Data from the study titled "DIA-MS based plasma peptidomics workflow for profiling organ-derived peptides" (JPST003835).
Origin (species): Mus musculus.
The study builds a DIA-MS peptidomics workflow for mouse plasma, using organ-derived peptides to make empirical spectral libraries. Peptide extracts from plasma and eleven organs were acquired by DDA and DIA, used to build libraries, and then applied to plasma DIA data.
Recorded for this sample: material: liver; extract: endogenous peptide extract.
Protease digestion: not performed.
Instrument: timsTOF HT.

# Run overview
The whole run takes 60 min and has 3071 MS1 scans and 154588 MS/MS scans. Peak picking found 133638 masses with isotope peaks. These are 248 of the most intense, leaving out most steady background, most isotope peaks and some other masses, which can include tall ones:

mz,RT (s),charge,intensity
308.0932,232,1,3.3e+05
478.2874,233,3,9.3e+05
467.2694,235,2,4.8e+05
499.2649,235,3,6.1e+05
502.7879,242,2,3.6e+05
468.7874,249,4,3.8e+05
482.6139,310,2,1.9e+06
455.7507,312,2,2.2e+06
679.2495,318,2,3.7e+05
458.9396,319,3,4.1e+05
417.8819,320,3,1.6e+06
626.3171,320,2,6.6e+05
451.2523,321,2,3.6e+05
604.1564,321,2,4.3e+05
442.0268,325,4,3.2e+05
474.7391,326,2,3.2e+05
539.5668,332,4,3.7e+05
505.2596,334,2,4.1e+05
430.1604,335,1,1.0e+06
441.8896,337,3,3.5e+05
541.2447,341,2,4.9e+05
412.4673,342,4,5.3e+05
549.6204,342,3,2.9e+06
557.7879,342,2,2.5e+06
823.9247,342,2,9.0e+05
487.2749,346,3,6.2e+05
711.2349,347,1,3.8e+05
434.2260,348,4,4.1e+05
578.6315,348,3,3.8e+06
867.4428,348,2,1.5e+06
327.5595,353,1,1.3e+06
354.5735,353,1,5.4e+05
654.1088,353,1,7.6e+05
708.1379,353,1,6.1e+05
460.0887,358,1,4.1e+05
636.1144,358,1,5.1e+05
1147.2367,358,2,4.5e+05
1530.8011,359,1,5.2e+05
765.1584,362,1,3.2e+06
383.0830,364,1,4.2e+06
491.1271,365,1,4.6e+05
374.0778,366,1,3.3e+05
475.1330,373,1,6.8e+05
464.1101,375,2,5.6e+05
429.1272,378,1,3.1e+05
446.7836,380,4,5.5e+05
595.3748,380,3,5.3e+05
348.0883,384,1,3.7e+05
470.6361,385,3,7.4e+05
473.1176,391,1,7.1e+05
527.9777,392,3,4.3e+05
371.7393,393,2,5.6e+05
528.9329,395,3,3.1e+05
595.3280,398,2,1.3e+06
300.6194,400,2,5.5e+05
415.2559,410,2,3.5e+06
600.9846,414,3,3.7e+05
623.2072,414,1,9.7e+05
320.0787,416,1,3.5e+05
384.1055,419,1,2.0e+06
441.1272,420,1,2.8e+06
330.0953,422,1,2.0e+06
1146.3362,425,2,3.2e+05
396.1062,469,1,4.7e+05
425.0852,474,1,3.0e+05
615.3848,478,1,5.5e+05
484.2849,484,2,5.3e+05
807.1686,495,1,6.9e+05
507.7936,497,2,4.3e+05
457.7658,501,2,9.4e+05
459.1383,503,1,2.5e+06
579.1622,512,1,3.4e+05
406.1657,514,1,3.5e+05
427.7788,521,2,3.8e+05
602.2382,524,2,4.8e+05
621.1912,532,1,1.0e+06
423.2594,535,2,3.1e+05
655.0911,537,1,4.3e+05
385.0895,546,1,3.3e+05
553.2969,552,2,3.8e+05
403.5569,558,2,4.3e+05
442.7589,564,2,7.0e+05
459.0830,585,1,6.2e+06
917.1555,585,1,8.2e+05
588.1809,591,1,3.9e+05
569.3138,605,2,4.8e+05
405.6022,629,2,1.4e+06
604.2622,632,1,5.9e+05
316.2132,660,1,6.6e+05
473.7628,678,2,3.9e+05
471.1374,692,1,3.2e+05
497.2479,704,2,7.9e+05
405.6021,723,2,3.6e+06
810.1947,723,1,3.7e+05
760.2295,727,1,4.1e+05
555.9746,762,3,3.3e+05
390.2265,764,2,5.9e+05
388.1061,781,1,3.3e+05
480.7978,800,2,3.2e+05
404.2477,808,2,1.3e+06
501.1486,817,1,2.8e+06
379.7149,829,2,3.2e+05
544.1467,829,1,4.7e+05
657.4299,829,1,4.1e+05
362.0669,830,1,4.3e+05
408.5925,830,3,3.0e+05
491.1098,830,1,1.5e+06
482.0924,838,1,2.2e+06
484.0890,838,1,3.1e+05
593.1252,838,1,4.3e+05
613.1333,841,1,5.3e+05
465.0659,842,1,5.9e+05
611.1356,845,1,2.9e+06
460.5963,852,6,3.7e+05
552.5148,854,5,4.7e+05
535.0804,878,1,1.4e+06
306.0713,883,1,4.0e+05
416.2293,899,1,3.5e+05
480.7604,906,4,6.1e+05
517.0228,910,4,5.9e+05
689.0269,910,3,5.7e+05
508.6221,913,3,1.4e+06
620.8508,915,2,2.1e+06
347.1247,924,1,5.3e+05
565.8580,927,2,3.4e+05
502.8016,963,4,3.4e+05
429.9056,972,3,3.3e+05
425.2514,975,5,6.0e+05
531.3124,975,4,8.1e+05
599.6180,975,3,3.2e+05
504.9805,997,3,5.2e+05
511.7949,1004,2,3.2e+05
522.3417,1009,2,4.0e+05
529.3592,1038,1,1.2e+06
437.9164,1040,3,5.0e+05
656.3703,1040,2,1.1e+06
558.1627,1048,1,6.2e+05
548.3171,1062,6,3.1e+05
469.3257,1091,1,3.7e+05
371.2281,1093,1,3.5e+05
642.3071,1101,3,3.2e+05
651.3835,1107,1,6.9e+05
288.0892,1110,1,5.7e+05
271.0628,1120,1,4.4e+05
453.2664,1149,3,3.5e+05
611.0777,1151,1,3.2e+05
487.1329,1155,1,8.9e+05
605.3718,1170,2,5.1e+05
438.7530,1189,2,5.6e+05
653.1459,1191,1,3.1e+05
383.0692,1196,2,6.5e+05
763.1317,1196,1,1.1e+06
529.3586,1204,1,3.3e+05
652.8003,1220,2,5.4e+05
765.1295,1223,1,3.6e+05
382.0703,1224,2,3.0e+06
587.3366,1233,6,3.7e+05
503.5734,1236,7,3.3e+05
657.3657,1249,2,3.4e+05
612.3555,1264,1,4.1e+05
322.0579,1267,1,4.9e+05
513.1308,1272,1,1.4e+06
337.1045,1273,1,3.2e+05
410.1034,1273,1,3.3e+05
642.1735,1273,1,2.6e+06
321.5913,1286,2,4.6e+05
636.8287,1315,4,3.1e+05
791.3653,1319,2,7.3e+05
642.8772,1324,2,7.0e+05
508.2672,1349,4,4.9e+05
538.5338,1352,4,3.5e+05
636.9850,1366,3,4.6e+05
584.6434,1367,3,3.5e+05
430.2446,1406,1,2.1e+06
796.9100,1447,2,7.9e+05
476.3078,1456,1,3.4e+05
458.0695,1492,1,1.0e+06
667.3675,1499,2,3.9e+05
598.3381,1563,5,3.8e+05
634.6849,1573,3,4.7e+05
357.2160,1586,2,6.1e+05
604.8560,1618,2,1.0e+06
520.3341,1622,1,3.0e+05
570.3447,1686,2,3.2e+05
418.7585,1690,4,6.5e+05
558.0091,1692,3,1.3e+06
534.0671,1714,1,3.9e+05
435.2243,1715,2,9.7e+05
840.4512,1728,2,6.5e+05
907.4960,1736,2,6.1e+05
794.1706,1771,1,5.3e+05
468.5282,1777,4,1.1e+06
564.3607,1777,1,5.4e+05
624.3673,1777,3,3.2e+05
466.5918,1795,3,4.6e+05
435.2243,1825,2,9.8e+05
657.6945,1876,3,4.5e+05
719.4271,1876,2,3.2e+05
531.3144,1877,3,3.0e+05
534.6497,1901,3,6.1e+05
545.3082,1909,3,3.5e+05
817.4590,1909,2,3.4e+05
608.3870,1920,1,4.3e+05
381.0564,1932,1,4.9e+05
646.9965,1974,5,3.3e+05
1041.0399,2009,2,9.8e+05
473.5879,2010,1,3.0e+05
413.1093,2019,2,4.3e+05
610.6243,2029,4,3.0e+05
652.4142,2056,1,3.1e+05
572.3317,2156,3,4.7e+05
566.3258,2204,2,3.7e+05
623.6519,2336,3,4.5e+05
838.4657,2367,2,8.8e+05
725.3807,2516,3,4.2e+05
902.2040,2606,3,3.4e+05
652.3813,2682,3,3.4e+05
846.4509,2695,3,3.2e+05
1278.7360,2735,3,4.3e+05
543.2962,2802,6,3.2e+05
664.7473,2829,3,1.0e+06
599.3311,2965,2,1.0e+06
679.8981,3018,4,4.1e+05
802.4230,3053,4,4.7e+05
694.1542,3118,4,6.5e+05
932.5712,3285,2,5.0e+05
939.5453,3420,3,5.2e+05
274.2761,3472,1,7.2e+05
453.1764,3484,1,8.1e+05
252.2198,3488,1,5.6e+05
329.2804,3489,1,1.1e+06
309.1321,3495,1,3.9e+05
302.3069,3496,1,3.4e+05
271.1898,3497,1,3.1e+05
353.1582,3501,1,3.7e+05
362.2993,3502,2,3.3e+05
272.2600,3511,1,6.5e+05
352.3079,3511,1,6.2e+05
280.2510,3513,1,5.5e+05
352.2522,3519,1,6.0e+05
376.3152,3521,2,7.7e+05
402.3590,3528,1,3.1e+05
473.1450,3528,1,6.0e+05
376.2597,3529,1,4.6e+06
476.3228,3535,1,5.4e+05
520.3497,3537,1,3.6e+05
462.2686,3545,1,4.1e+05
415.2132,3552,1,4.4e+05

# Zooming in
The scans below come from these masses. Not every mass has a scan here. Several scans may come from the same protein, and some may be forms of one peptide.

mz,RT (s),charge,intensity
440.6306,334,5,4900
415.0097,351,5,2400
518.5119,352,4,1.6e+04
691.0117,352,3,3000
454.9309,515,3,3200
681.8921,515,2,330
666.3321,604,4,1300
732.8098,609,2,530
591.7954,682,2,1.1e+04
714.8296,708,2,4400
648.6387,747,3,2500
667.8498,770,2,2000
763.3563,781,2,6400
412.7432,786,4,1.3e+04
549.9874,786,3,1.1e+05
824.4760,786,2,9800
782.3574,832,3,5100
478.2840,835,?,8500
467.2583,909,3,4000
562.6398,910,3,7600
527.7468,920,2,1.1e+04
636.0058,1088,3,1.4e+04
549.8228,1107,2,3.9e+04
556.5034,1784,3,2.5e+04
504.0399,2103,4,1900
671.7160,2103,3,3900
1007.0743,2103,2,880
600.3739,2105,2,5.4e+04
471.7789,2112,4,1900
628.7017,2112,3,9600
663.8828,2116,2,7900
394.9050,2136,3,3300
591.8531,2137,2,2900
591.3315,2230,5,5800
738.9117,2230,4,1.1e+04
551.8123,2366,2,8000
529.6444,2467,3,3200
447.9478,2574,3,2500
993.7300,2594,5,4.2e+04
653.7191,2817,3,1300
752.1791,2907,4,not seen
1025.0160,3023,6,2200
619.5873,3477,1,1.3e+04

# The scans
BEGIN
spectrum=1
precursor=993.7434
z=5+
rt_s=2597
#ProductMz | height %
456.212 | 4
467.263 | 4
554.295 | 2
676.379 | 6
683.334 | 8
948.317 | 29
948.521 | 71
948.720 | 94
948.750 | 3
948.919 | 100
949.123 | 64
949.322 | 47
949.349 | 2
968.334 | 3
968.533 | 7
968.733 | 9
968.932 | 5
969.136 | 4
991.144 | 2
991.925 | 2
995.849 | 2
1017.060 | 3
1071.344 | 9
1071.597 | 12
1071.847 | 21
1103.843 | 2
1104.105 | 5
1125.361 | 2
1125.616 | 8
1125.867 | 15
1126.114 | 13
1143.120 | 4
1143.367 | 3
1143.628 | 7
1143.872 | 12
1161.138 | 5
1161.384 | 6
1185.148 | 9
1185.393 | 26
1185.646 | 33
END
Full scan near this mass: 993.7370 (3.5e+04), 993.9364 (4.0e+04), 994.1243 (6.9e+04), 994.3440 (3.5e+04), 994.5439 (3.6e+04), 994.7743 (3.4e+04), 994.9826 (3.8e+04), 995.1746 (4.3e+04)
Proposed peptide: unknown

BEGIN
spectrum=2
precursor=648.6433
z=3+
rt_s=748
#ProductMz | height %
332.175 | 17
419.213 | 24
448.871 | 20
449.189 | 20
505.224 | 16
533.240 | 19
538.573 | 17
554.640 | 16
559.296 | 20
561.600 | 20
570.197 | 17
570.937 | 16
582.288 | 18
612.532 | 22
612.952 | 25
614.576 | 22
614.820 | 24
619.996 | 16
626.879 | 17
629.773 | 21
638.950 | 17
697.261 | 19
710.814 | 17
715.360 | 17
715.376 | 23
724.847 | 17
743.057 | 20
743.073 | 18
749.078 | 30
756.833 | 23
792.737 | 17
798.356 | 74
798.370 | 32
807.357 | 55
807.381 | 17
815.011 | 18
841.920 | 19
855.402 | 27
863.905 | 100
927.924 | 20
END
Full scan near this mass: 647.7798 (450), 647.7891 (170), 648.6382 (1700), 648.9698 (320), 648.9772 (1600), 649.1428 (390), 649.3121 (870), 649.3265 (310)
Proposed peptide: PPHSPPKGPEEDDETIQA
Confidence: 90%
From: Evolutionarily conserved signaling intermediate in Toll pathway, mitochondrial (Ecsit, Q9QZH6)
Interpreted peaks: 332.175 is b3 | 756.833 is b14++ | 807.357 is b15++ | 863.905 is b16++ | 927.924 is b17++ | 798.356 is b15-H2O++ | 855.402 is b16-NH3++

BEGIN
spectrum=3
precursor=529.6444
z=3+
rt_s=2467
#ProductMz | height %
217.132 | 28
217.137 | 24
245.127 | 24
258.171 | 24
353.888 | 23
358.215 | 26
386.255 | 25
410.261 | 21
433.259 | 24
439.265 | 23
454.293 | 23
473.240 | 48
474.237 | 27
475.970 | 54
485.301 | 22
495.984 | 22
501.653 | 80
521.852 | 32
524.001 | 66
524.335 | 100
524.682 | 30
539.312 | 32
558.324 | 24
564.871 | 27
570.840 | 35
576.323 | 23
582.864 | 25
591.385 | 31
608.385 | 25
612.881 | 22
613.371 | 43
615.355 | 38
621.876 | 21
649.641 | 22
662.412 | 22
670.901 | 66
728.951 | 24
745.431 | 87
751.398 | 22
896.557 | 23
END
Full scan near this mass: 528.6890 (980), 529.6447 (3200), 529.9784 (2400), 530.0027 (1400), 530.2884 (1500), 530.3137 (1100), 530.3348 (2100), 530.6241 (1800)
Proposed peptide: PFLDIQKKLGISLD
Confidence: 90%
From: NADH dehydrogenase [ubiquinone] iron-sulfur protein 5 (Ndufs5, Q99LY9)
Interpreted peaks: 745.431 is y7 | 615.355 is y11++ | 245.127 is b2 | 358.215 is b3 | 473.240 is b4 | 570.840 is b10++ | 670.901 is b12++ | 217.132 is a2

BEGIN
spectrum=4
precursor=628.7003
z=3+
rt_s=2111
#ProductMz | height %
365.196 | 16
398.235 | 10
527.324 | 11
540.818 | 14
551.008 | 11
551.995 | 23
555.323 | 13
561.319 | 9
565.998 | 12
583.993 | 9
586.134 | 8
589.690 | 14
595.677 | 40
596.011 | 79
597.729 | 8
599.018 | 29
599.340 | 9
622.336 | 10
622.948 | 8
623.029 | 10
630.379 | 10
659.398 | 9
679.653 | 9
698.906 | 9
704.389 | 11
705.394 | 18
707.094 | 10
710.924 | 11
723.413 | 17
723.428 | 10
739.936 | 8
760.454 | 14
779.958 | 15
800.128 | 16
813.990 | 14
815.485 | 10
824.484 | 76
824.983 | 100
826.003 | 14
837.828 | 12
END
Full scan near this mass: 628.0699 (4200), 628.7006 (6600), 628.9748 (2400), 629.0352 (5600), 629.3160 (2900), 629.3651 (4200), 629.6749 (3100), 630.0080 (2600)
Proposed peptide: VHQVLYRALVSTKWLA
Confidence: 90%
From: Thiosulfate sulfurtransferase (Tst, P52196)
Interpreted peaks: 705.394 is y6 | 710.924 is y12++ | 760.454 is y13++ | 824.484 is y14++ | 595.677 is y15+++ | 365.196 is b3 | 540.818 is b9++ | 815.485 is y14-H2O++ | 739.936 is b13-NH3++ | 623.029 is p-NH3+++ | 596.011 is y15+++ M+1 | 824.983 is y14++ M+1

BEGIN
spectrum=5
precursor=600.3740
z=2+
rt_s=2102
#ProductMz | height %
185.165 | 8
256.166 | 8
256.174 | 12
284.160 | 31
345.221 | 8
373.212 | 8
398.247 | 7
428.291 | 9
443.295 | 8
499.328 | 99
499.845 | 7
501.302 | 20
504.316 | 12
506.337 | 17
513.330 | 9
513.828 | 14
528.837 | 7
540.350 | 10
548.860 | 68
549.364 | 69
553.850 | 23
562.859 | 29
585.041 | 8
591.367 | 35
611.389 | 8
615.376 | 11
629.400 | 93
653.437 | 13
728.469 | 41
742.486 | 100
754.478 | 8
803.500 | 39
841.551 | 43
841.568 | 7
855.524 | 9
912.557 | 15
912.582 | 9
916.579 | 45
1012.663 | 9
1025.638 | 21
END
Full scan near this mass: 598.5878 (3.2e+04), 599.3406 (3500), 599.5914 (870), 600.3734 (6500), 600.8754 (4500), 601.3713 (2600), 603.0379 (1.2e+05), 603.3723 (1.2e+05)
Proposed peptide: (+42.01)-AGLLKKTTGLVG
Confidence: 99%
From: NADH dehydrogenase [ubiquinone] 1 alpha subcomplex subunit 5 (Ndufa5, Q9CPP6)
Interpreted peaks: 803.500 is y8 | 916.579 is y9 | 284.160 is b3 | 653.437 is b6 | 754.478 is b7 | 855.524 is b8 | 912.557 is b9 | 1025.638 is b10 | 513.330 is b10++ | 562.859 is b11++ | 506.337 is y10-H2O++ | 504.316 is b10-H2O++ | 553.850 is b11-H2O++ | 256.166 is a3 | 591.367 is p-H2O++

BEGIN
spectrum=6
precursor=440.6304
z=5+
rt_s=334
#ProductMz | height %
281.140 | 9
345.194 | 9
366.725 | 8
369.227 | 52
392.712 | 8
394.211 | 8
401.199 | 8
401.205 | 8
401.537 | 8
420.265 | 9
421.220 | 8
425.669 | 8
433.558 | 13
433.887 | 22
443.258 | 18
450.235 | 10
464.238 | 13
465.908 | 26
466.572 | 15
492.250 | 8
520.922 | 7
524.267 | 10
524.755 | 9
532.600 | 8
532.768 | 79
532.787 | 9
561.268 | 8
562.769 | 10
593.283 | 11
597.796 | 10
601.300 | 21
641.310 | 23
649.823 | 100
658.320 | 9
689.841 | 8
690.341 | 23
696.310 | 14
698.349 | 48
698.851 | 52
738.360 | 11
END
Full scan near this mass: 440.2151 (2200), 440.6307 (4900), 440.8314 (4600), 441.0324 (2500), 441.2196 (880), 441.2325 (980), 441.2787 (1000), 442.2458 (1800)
Proposed peptide: KEGKYTPPPHHSGREEPRP
Confidence: 90%
From: NADH dehydrogenase [ubiquinone] iron-sulfur protein 5 (Ndufs5, Q99LY9)
Interpreted peaks: 369.227 is y3 | 464.238 is y8++ | 532.768 is y9++ | 601.300 is y10++ | 401.199 is y10+++ | 649.823 is y11++ | 433.558 is y11+++ | 698.349 is y12++ | 465.908 is y12+++ | 443.258 is b4 | 641.310 is y11-NH3++ | 689.841 is y12-NH3++ | 738.360 is y13-NH3++ | 690.341 is b6-NH3 | 394.211 is b7-NH3++ | 450.235 is int. GKYT | 401.537 is y10+++ M+1 | 698.851 is y12++ M+1

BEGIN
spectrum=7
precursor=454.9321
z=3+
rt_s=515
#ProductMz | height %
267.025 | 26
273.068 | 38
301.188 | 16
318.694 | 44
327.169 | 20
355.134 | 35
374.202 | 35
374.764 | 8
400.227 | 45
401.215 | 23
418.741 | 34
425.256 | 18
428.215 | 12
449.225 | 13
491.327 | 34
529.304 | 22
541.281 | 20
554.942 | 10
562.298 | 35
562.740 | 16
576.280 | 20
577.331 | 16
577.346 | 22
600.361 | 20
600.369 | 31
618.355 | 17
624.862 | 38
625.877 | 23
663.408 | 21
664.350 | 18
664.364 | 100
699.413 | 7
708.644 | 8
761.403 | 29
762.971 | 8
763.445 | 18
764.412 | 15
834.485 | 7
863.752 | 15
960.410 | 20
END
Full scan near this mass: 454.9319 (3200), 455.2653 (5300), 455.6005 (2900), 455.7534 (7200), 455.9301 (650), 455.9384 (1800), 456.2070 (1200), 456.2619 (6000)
Proposed peptide: NKTGKAVSYLGPK
Confidence: 99%
From: Copper transport protein ATOX1 (Atox1, O08997)
Interpreted peaks: 301.188 is y3 | 577.331 is y5 | 664.364 is y6 | 763.445 is y7 | 834.485 is y8 | 624.862 is y12++ | 401.215 is b4 | 529.304 is b5 | 699.413 is b7 | 327.169 is b3-NH3

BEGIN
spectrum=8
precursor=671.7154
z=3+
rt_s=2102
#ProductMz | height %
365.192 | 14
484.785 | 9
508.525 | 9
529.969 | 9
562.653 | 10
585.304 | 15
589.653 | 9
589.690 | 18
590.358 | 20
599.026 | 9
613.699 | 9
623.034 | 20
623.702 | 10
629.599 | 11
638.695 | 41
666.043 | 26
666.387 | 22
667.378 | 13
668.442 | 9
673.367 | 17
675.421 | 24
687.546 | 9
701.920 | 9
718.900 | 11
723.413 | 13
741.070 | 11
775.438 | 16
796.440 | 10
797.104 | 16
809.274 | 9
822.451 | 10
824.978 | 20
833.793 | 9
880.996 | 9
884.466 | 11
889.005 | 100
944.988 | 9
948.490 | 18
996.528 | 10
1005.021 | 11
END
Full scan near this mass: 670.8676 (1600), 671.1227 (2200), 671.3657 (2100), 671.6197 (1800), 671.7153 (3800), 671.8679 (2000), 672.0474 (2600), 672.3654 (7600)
Relative to scan 4, the neutral mass is about 129.05 Da heavier. Recurring here: that scan's b3. Moved by the same mass, divided by the ion's charge: that scan's y12++ to 775.438 (y13++ here), y13++ to 824.978 (y14++ here), y14++ to 889.005 (y15++ here), y15+++ to 638.695 (y16+++ here).
Proposed peptide: VHQVLYRALVSTKWLAE
Confidence: 90%
From: Thiosulfate sulfurtransferase (Tst, P52196)
Interpreted peaks: 718.900 is y12++ | 775.438 is y13++ | 824.978 is y14++ | 889.005 is y15++ | 638.695 is y16+++ | 365.192 is b3 | 590.358 is b10++ | 666.043 is p-NH3+++

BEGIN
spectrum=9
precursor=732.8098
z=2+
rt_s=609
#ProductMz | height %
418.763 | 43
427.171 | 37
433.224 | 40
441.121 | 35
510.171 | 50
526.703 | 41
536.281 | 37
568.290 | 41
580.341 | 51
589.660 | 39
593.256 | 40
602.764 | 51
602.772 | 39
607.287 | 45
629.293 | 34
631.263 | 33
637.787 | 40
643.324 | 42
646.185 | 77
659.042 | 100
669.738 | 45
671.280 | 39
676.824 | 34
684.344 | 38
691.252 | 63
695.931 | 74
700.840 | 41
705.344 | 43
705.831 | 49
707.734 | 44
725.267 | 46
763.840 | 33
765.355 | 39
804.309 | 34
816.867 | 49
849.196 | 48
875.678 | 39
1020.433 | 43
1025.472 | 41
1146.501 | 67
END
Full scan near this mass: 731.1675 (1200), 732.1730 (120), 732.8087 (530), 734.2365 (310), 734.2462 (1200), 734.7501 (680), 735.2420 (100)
Proposed peptide: NATSGETLEENGAGD
Confidence: 50%
Not ruled out: other (50%)
From: Proliferation-associated protein 2G4 (Pa2g4, P50580), if the peptide is right
Interpreted peaks: 691.252 is y7 | 1146.501 is b11

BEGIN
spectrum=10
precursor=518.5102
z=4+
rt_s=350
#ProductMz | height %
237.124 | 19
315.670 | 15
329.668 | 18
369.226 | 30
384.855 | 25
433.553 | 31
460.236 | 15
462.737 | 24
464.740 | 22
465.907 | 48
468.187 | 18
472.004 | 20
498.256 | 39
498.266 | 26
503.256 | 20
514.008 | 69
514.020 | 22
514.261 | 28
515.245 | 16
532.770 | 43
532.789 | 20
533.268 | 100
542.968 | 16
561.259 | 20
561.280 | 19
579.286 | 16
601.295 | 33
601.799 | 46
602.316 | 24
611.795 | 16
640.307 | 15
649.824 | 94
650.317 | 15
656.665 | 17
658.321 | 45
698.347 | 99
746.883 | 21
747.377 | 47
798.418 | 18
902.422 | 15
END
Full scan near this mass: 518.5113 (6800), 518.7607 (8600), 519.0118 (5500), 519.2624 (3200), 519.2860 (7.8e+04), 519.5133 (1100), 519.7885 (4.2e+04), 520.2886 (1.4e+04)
Compared with scan 6, this peptide measures about 128.10 Da lighter. Shared peaks include scan 6's y3, y9++, y10++, y11++, y11+++, y12++ and y12+++.
Proposed peptide: EGKYTPPPHHSGREEPRP
Confidence: 90%
From: NADH dehydrogenase [ubiquinone] iron-sulfur protein 5 (Ndufs5, Q99LY9)
Interpreted peaks: 369.226 is y3 | 498.266 is y4 | 532.770 is y9++ | 601.295 is y10++ | 649.824 is y11++ | 433.553 is y11+++ | 698.347 is y12++ | 465.907 is y12+++ | 746.883 is y13++ | 498.256 is y13+++ | 579.286 is b5 | 561.259 is b5-H2O | 658.321 is b6-H2O | 329.668 is b6-H2O++ | 514.008 is p-H2O++++ | 514.261 is p-NH3++++ | 601.799 is y10++ M+1

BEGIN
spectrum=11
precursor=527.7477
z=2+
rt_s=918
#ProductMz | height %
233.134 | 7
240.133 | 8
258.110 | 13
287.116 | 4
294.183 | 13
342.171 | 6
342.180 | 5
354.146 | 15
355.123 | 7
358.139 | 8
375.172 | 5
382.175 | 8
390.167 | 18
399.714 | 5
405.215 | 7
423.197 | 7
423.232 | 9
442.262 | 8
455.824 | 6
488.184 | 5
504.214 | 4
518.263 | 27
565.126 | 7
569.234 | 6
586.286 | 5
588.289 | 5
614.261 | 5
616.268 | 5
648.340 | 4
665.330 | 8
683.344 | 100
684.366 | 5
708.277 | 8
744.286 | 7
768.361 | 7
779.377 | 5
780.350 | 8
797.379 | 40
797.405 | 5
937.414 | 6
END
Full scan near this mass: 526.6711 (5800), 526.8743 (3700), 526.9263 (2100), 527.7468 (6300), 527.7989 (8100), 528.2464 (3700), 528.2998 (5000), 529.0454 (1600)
Proposed peptide: EQNPYEKF
Confidence: 99%
From: Pituitary tumor-transforming gene 1 protein-interacting protein (Pttg1ip, Q8R143)
Interpreted peaks: 294.183 is y2 | 423.232 is y3 | 586.286 is y4 | 683.344 is y5 | 342.171 is y5++ | 797.379 is y6 | 258.110 is b2 | 405.215 is y3-H2O | 665.330 is y5-H2O | 779.377 is y6-H2O | 780.350 is y6-NH3 | 354.146 is b3-H2O | 355.123 is b3-NH3 | 614.261 is b5-H2O | 744.286 is b6-NH3 | 390.167 is int. PYE | 504.214 is int. NPYE | 518.263 is int. PYEK

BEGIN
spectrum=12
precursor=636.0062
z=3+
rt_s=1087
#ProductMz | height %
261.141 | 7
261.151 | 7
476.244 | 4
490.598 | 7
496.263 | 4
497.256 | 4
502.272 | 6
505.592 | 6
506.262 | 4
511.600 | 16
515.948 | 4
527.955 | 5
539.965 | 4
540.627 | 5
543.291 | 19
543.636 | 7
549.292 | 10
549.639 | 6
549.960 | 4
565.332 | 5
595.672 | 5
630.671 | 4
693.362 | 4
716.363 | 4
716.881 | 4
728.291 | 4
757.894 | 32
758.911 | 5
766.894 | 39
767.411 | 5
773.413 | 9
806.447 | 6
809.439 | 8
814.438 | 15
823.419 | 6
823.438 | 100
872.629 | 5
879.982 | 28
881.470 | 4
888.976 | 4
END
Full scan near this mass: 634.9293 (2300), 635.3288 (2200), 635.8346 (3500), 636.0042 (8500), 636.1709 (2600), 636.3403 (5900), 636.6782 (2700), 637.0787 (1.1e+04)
Proposed peptide: GWKVTRKDGSASGTTLLE
Confidence: 60%
Not ruled out: other (40%)
From: Elongation factor 1-alpha 1 (Eef1a1, P10126), if the peptide is right
Interpreted peaks: 261.141 is y2 | 716.363 is b14++ | 766.894 is b15++ | 823.438 is b16++ | 879.982 is b17++ | 773.413 is y8-H2O | 758.911 is y15-H2O++ | 549.292 is b10-H2O++ | 757.894 is b15-H2O++ | 814.438 is b16-H2O++

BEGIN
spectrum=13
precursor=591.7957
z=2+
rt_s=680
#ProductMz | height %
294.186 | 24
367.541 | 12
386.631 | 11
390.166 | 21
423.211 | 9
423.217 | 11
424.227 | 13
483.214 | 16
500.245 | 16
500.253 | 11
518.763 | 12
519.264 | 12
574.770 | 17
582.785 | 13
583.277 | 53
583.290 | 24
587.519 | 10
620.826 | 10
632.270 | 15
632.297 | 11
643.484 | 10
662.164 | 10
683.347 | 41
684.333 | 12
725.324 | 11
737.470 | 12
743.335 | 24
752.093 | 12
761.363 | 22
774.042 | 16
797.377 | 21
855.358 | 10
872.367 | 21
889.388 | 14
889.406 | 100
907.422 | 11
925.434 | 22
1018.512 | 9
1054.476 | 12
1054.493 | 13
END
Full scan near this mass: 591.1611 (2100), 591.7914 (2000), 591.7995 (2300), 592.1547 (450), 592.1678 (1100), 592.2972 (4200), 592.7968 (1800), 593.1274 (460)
Relative to scan 11, this peptide measures about 128.10 Da heavier. Recurring here: scan 11's y2, y5 and y6.
Proposed peptide: KEQNPYEKF
Confidence: 99%
From: Pituitary tumor-transforming gene 1 protein-interacting protein (Pttg1ip, Q8R143)
Interpreted peaks: 294.186 is y2 | 423.217 is y3 | 683.347 is y5 | 797.377 is y6 | 925.434 is y7 | 1054.476 is y8 | 500.245 is b4 | 889.406 is b7 | 907.422 is y7-H2O | 483.214 is b4-NH3 | 743.335 is b6-NH3 | 872.367 is b7-NH3 | 582.785 is p-H2O++ | 583.277 is p-NH3++ | 390.166 is int. PYE

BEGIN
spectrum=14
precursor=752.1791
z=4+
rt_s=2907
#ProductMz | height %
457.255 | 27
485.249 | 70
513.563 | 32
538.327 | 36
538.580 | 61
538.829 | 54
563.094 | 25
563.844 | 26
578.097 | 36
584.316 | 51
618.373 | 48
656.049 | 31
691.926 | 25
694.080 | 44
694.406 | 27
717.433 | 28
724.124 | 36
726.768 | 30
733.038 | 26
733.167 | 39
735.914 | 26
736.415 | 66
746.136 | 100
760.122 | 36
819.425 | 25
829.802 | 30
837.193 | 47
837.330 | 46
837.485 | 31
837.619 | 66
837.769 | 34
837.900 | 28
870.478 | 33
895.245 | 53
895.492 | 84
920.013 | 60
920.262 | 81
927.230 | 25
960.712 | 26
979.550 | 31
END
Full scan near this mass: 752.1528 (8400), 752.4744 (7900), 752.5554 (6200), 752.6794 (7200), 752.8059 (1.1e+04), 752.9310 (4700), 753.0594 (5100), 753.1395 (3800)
Proposed peptide: unidentified

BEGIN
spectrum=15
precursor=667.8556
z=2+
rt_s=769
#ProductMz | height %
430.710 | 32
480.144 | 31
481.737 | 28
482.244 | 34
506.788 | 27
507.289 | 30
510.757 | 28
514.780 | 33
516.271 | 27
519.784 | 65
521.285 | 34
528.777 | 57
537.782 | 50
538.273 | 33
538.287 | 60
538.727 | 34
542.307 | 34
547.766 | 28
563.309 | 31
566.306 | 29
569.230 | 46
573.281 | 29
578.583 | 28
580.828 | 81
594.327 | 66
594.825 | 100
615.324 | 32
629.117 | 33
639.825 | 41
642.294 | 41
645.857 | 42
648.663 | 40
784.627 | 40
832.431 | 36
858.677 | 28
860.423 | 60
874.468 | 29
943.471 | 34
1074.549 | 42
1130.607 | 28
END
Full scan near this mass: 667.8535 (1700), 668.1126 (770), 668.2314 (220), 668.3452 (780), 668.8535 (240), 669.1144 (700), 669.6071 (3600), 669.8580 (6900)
Proposed peptide: RKDGSASGTTLLE
Confidence: 90%
From: Elongation factor 1-alpha 1 (Eef1a1, P10126)
Interpreted peaks: 615.324 is b6 | 860.423 is b9 | 430.710 is b9++ | 1074.549 is b11 | 537.782 is b11++ | 594.327 is b12++ | 943.471 is b10-H2O | 528.777 is b11-H2O++ | 832.431 is a9 | 538.287 is b11++ M+1

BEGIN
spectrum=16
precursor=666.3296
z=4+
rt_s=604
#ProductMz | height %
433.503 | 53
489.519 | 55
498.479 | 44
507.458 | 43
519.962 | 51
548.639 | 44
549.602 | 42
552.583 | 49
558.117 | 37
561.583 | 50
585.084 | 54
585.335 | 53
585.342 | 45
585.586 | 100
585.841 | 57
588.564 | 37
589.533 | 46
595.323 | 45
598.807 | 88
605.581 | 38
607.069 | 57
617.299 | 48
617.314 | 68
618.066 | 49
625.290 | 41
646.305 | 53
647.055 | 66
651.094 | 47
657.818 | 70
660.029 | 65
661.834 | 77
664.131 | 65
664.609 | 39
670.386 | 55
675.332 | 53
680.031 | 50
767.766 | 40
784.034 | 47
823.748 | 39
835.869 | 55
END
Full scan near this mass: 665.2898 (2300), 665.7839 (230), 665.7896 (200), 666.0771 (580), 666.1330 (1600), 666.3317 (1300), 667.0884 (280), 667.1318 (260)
Proposed peptide: no confident match

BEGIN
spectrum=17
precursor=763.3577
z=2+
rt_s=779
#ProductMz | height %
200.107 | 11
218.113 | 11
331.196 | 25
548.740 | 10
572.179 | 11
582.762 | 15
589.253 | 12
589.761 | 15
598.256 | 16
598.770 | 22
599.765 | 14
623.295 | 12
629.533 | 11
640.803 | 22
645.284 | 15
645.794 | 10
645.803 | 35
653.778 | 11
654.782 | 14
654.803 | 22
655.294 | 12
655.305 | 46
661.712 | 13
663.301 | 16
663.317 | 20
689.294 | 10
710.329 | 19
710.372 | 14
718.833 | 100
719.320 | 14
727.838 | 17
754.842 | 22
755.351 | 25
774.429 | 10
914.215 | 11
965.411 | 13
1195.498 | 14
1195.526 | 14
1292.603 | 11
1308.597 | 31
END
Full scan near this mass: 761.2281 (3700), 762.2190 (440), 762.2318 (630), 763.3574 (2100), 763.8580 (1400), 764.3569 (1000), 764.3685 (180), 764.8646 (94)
Relative to scan 2, the neutral mass is about 418.21 Da lighter. Shifted by that mass, divided by the ion's charge: that scan's b15++ to 598.256 (b11++ here), b16++ to 654.803 (b12++ here), b17++ to 718.833 (b13++ here).
Proposed peptide: PPKGPEEDDETIQA
Confidence: 90%
From: Evolutionarily conserved signaling intermediate in Toll pathway, mitochondrial (Ecsit, Q9QZH6)
Interpreted peaks: 218.113 is y2 | 331.196 is y3 | 965.411 is b9 | 1195.498 is b11 | 598.256 is b11++ | 1308.597 is b12 | 654.803 is b12++ | 718.833 is b13++ | 589.253 is b11-H2O++ | 645.794 is b12-H2O++ | 710.329 is b13-NH3++ | 754.842 is p-NH3++ | 755.351 is p-NH3++ M+1

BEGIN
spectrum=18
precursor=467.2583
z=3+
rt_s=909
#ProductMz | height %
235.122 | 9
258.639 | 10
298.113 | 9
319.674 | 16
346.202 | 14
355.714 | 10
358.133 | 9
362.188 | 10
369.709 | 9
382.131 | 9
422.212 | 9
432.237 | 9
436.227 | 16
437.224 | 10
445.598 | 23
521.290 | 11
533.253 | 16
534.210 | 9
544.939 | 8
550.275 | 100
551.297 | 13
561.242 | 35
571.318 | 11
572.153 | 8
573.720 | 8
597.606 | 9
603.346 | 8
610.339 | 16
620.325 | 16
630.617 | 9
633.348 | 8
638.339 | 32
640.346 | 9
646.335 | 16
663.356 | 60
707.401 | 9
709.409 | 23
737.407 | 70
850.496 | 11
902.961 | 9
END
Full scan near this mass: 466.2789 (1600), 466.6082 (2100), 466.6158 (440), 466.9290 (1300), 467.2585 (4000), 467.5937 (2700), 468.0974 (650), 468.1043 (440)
Proposed peptide: GHRTVSVLNGGFR
Confidence: 99%
From: Thiosulfate sulfurtransferase (Tst, P52196)
Interpreted peaks: 436.227 is y4 | 550.275 is y5 | 663.356 is y6 | 603.346 is y11++ | 551.297 is b5 | 638.339 is b6 | 319.674 is b6++ | 737.407 is b7 | 850.496 is b8 | 362.188 is y3-NH3 | 533.253 is y5-NH3 | 646.335 is y6-NH3 | 620.325 is b6-H2O | 709.409 is a7

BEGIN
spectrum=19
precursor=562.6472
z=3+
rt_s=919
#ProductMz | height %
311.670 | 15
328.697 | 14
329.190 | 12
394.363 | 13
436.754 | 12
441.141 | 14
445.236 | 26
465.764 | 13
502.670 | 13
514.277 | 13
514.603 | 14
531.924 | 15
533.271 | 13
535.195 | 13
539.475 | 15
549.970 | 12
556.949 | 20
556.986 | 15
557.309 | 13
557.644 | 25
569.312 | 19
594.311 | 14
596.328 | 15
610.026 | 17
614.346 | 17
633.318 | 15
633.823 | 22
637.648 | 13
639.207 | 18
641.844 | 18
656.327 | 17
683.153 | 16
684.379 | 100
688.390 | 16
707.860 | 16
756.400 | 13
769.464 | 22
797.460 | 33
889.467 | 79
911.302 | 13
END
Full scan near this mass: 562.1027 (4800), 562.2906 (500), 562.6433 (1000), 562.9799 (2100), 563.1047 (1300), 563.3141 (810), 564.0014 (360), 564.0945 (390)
Proposed peptide: QRLAGSALPDKLSDKS
Confidence: 60%
Not ruled out: other (40%)
From: Rho guanine nucleotide exchange factor 12 (Arhgef12, Q8R4H2), if the peptide is right
Interpreted peaks: 889.467 is y8 | 445.236 is y8++ | 684.379 is b7 | 797.460 is b8 | 569.312 is b11++ | 769.464 is a8 | 656.327 is int. PDKLSD

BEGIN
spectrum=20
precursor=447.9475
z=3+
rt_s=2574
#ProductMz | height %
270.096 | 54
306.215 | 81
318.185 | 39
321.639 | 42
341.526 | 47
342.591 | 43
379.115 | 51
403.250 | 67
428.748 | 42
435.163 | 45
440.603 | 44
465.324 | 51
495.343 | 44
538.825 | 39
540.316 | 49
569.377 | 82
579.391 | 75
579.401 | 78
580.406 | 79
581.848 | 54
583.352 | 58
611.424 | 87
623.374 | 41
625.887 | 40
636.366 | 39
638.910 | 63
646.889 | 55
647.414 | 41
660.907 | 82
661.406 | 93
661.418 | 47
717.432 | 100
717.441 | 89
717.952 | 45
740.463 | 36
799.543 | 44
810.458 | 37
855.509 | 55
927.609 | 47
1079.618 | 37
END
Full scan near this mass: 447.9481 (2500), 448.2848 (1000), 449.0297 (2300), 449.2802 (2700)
Proposed peptide: GFIPQALKNLLK
Confidence: 90%
From: Speckle targeted PIP5K1A-regulated poly(A) polymerase (Tut1, Q8R3F9)
Interpreted peaks: 799.543 is y7 | 927.609 is y8 | 569.377 is y10++ | 318.185 is b3

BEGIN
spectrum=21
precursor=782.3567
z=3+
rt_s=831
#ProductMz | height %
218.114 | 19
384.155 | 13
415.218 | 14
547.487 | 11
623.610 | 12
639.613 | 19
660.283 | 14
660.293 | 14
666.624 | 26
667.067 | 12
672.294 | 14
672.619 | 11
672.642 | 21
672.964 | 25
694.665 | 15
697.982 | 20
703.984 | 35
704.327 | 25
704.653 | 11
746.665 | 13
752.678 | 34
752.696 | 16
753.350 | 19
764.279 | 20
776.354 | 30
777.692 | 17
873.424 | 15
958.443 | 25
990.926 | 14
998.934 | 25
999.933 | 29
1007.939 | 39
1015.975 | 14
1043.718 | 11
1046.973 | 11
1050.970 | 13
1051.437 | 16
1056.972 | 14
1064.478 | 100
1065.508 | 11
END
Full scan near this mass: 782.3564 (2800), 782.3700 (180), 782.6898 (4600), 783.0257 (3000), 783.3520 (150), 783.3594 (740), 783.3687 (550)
Relative to scan 17, this peptide measures about 819.35 Da heavier. Recurring here: scan 17's y2. Moved by the same mass, divided by the ion's charge: scan 17's b11++ to 1007.939 (b19++ here), b12++ to 1064.478 (b20++ here).
Proposed peptide: EGQSPPHSPPKGPEEDDETIQA
Confidence: 60%
Not ruled out: other (40%)
From: Evolutionarily conserved signaling intermediate in Toll pathway, mitochondrial (Ecsit, Q9QZH6), if the peptide is right
Interpreted peaks: 218.114 is y2 | 1015.975 is y19++ | 1007.939 is b19++ | 1064.478 is b20++ | 415.218 is y4-NH3 | 384.155 is b4-H2O | 704.327 is b14-H2O++ | 998.934 is b19-H2O++ | 776.354 is p-H2O+++

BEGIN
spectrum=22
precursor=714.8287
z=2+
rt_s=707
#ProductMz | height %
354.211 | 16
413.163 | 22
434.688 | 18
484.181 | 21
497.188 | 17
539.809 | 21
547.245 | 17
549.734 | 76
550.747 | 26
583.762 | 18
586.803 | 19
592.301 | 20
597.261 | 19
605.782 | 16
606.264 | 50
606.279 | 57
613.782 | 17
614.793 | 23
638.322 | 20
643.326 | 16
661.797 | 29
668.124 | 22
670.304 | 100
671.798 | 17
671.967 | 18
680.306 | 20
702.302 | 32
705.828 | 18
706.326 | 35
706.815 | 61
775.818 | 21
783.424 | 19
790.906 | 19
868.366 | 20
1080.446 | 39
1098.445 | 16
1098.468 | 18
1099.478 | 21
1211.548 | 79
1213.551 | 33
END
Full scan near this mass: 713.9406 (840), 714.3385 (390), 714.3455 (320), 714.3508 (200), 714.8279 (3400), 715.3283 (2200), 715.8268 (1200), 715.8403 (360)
Against scan 17, the neutral mass is about 97.06 Da lighter. Moved by the same mass, divided by the ion's charge: scan 17's b9 to 868.366 (b8 here), b11++ to 549.734 (b10++ here), b12 to 1211.548 (b11 here), b12++ to 606.279 (b11++ here), b13++ to 670.304 (b12++ here).
Proposed peptide: PKGPEEDDETIQA
Confidence: 90%
From: Evolutionarily conserved signaling intermediate in Toll pathway, mitochondrial (Ecsit, Q9QZH6)
Interpreted peaks: 638.322 is b6 | 868.366 is b8 | 434.688 is b8++ | 1098.468 is b10 | 549.734 is b10++ | 1211.548 is b11 | 606.279 is b11++ | 670.304 is b12++ | 1080.446 is b10-H2O | 597.261 is b11-H2O++ | 661.797 is b12-NH3++ | 705.828 is p-H2O++ | 706.326 is p-NH3++ | 1099.478 is b10 M+1

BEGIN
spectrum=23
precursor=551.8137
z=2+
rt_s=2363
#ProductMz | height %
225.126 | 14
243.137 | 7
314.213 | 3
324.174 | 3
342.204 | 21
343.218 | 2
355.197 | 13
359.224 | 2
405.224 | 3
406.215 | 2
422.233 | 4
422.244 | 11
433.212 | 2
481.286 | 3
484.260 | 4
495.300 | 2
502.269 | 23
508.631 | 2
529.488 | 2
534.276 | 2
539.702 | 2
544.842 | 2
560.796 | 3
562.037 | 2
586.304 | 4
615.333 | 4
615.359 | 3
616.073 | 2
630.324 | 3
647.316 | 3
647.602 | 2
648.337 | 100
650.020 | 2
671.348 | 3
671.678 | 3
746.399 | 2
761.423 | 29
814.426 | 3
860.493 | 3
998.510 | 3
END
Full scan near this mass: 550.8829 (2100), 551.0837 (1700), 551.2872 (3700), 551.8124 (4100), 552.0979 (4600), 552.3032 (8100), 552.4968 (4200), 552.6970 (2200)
Proposed peptide: LEVTKVGGAASA
Confidence: 90%
From: Carboxylic ester hydrolase (Ces1b, D3Z5G7)
Interpreted peaks: 433.212 is y6 | 761.423 is y9 | 860.493 is y10 | 243.137 is b2 | 342.204 is b3 | 422.233 is y10-NH3++ | 225.126 is b2-H2O | 314.213 is a3

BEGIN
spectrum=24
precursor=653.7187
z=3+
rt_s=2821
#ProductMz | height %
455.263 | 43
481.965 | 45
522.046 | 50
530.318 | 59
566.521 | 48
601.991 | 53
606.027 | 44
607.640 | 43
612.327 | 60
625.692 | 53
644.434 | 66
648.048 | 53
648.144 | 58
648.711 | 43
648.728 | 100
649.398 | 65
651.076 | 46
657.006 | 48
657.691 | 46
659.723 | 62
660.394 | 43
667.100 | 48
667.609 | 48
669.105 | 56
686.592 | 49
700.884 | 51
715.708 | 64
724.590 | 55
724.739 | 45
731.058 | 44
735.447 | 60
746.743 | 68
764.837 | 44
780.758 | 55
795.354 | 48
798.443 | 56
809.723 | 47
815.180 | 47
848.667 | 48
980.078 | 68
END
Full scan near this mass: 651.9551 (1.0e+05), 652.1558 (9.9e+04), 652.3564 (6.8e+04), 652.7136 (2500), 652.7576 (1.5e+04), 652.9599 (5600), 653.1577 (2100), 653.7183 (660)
Proposed peptide: none found

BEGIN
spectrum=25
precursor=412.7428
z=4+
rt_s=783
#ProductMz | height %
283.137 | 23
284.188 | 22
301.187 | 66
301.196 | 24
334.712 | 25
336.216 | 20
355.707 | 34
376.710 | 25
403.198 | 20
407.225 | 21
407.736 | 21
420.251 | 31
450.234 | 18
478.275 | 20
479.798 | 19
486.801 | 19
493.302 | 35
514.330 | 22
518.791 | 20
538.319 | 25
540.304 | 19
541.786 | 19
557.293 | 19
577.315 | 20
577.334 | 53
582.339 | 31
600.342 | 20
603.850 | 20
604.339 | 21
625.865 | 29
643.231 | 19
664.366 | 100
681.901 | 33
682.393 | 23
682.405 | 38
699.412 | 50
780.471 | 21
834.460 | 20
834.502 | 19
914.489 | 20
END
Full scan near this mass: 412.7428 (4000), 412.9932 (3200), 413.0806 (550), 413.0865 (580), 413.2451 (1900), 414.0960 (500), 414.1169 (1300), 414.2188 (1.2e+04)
Compared with scan 7, this peptide measures about 285.17 Da heavier. Shared peaks include scan 7's y3, y5 and y6.
Proposed peptide: ATLNKTGKAVSYLGPK
Confidence: 90%
From: Copper transport protein ATOX1 (Atox1, O08997)
Interpreted peaks: 301.187 is y3 | 577.334 is y5 | 664.366 is y6 | 834.460 is y8 | 681.901 is y13++ | 407.736 is b8++ | 682.405 is y13++ M+1

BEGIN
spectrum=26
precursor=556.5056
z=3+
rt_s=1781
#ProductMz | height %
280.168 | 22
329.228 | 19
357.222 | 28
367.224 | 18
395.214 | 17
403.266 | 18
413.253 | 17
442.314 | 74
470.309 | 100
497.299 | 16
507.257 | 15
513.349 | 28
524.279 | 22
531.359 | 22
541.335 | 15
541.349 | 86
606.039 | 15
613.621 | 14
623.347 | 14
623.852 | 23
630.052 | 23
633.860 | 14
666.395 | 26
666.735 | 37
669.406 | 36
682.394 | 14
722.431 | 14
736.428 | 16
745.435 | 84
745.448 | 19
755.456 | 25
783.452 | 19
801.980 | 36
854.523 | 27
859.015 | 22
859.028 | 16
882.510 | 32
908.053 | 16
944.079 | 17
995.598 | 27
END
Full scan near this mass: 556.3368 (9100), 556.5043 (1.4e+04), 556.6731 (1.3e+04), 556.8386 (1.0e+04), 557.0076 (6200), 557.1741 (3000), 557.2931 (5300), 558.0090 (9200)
Proposed peptide: not identified

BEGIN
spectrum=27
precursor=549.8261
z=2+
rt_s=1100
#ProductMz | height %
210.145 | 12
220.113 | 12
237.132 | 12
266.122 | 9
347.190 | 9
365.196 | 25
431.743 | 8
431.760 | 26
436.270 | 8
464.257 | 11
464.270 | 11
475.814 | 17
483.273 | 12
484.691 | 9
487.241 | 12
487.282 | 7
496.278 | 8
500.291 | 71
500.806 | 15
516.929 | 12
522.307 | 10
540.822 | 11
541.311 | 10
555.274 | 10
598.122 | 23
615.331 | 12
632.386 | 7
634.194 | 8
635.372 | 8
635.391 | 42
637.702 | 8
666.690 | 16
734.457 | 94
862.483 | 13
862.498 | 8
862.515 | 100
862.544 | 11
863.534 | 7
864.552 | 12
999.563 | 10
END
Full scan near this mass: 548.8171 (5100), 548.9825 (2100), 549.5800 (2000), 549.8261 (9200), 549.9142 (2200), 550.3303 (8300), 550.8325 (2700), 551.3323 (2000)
Proposed peptide: VHQVLYRAL
Confidence: 99%
From: Thiosulfate sulfurtransferase (Tst, P52196)
Interpreted peaks: 522.307 is y4 | 635.391 is y5 | 734.457 is y6 | 862.515 is y7 | 431.760 is y7++ | 999.563 is y8 | 500.291 is y8++ | 237.132 is b2 | 365.196 is b3 | 464.257 is b4 | 436.270 is a4 | 540.822 is p-H2O++ | 541.311 is p-NH3++

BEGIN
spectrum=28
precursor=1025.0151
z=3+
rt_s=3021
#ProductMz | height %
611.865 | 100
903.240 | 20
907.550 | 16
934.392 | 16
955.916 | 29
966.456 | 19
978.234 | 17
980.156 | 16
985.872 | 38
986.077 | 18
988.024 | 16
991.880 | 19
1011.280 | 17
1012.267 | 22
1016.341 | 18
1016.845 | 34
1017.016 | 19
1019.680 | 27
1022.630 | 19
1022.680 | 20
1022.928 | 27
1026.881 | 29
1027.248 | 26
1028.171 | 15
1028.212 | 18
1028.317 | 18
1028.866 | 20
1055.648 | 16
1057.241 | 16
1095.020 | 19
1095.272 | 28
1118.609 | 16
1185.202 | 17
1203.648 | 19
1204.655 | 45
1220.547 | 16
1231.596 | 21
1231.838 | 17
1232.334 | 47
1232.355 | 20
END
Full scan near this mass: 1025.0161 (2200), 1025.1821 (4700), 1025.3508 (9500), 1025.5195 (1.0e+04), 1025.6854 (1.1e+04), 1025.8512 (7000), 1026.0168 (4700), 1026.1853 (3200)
Proposed peptide: no reliable match

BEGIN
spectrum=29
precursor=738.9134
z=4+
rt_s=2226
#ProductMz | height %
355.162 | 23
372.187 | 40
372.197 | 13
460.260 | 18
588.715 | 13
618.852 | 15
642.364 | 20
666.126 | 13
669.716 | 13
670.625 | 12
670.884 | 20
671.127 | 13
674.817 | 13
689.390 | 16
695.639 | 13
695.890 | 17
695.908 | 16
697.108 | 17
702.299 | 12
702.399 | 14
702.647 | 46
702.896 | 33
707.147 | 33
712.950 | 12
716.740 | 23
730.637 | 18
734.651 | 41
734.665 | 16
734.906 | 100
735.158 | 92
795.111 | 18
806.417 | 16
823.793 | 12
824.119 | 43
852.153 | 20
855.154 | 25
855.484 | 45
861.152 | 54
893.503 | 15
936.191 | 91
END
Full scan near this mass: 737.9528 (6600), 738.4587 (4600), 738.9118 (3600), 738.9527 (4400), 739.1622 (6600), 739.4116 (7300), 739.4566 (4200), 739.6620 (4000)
Proposed peptide: TMKVKTPWELKWTKIYLPHSLPQQ
Confidence: 90%
From: ATP synthase F(0) complex subunit 8 (Mtatp8, P03930)
Interpreted peaks: 372.187 is y3 | 806.417 is y7 | 460.260 is b4 | 861.152 is b21+++ | 893.503 is b22+++ | 936.191 is b23+++ | 355.162 is y3-NH3 | 734.651 is p-NH3++++ | 734.906 is p-NH3++++ M+1 | 735.158 is p-NH3++++ M+2

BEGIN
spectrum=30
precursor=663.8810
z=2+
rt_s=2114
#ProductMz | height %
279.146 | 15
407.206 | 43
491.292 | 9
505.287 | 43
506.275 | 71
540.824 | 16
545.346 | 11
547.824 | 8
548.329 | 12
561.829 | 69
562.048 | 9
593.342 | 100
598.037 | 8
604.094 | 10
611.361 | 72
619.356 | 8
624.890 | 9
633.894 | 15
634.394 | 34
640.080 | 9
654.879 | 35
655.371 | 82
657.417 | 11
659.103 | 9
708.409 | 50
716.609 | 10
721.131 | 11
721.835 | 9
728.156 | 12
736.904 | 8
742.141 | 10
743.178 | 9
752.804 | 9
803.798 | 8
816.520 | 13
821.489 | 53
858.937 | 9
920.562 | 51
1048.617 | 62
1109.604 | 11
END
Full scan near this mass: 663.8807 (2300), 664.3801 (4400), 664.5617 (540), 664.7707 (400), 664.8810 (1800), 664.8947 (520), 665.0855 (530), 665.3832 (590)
Proposed peptide: (+42.01)-VHQVLYRALVS
Confidence: 99%
From: Thiosulfate sulfurtransferase (Tst, P52196)
Interpreted peaks: 545.346 is y5 | 708.409 is y6 | 821.489 is y7 | 920.562 is y8 | 1048.617 is y9 | 593.342 is y10++ | 279.146 is b2 | 407.206 is b3 | 506.275 is b4 | 619.356 is b5 | 505.287 is b8++ | 561.829 is b9++ | 611.361 is b10++ | 654.879 is p-H2O++ | 655.371 is p-NH3++

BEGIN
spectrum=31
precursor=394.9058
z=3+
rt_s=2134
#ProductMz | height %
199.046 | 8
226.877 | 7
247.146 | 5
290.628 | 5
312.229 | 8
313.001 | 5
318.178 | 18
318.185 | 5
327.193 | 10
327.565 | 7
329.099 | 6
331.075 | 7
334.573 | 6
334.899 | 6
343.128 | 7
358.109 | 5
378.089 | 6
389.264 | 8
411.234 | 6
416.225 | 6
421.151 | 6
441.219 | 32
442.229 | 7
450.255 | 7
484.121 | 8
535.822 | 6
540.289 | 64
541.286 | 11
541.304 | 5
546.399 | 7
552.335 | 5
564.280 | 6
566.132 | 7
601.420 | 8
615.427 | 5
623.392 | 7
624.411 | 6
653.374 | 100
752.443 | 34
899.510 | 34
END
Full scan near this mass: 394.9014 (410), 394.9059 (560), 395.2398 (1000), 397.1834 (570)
Proposed peptide: LGLFVLVHRE
Confidence: 99%
From: Signal peptidase complex catalytic subunit SEC11A (Sec11a, Q9R0P6)
Interpreted peaks: 441.219 is y3 | 540.289 is y4 | 653.374 is y5 | 327.193 is y5++ | 752.443 is y6 | 899.510 is y7 | 450.255 is y7++ | 318.185 is y5-H2O++ | 247.146 is int. FV | 312.229 is int. VLV

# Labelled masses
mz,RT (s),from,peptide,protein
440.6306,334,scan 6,KEGKYTPPPHHSGREEPRP,Ndufs5
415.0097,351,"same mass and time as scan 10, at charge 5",EGKYTPPPHHSGREEPRP,Ndufs5
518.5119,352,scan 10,EGKYTPPPHHSGREEPRP,Ndufs5
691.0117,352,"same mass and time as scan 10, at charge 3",EGKYTPPPHHSGREEPRP,Ndufs5
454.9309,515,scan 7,NKTGKAVSYLGPK,Atox1
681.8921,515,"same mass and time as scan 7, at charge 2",NKTGKAVSYLGPK,Atox1
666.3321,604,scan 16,unknown,-
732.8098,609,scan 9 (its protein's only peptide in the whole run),NATSGETLEENGAGD (uncertain),"Pa2g4, if the peptide is right (rests on one peptide)"
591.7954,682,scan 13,KEQNPYEKF,Pttg1ip
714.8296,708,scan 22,PKGPEEDDETIQA,Ecsit
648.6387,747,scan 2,PPHSPPKGPEEDDETIQA,Ecsit
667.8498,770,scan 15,RKDGSASGTTLLE,Eef1a1
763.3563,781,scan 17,PPKGPEEDDETIQA,Ecsit
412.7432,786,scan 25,ATLNKTGKAVSYLGPK,Atox1
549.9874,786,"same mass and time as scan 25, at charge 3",ATLNKTGKAVSYLGPK,Atox1
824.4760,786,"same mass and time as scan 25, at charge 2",ATLNKTGKAVSYLGPK,Atox1
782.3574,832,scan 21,EGQSPPHSPPKGPEEDDETIQA (uncertain),"Ecsit, if the peptide is right"
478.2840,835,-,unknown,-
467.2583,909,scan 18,GHRTVSVLNGGFR,Tst
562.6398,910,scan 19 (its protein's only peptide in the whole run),QRLAGSALPDKLSDKS (uncertain),"Arhgef12, if the peptide is right (rests on one peptide)"
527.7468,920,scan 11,EQNPYEKF,Pttg1ip
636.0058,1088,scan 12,GWKVTRKDGSASGTTLLE (uncertain),"Eef1a1, if the peptide is right"
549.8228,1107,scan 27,VHQVLYRAL,Tst
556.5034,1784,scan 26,unknown,-
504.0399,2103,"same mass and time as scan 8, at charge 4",VHQVLYRALVSTKWLAE,Tst
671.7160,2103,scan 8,VHQVLYRALVSTKWLAE,Tst
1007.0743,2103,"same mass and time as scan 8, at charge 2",VHQVLYRALVSTKWLAE,Tst
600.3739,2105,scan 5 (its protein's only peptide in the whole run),(+42.01)-AGLLKKTTGLVG,Ndufa5 (rests on one peptide)
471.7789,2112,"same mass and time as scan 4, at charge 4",VHQVLYRALVSTKWLA,Tst
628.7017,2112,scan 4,VHQVLYRALVSTKWLA,Tst
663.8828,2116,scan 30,(+42.01)-VHQVLYRALVS,Tst
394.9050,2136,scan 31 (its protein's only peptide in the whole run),LGLFVLVHRE,Sec11a (rests on one peptide)
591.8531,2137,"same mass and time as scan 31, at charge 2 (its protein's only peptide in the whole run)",LGLFVLVHRE,Sec11a (rests on one peptide)
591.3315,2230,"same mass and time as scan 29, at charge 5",TMKVKTPWELKWTKIYLPHSLPQQ,Mtatp8
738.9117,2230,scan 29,TMKVKTPWELKWTKIYLPHSLPQQ,Mtatp8
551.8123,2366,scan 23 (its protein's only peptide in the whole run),LEVTKVGGAASA,Ces1b (rests on one peptide)
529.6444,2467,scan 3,PFLDIQKKLGISLD,Ndufs5
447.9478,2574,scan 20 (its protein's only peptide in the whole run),GFIPQALKNLLK,Tut1 (rests on one peptide)
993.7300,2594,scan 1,unknown,-
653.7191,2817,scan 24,unknown,-
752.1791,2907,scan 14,unknown,-
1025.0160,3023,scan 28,unknown,-
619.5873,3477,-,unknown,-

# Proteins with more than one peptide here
- Scans 2, 17 and 22: 3 peptides of Evolutionarily conserved signaling intermediate in Toll pathway, mitochondrial (Ecsit, Q9QZH6). These scans cover residues 411-428 of its 435 residues. Scan 21 may belong here too.
- Scans 3, 6 and 10: 3 peptides of NADH dehydrogenase [ubiquinone] iron-sulfur protein 5 (Ndufs5, Q99LY9). These scans cover residues 2-15 and 88-106 of its 106 residues.
- Scans 4, 8, 18, 27 and 30: 5 peptides of Thiosulfate sulfurtransferase (Tst, P52196). These scans cover residues 2-18 and 120-132 of its 297 residues.
- Scans 7 and 25: 2 peptides of Copper transport protein ATOX1 (Atox1, O08997). These scans cover residues 53-68 of its 68 residues.
- Scans 11 and 13: 2 peptides of Pituitary tumor-transforming gene 1 protein-interacting protein (Pttg1ip, Q8R143). These scans cover residues 166-174 of its 174 residues.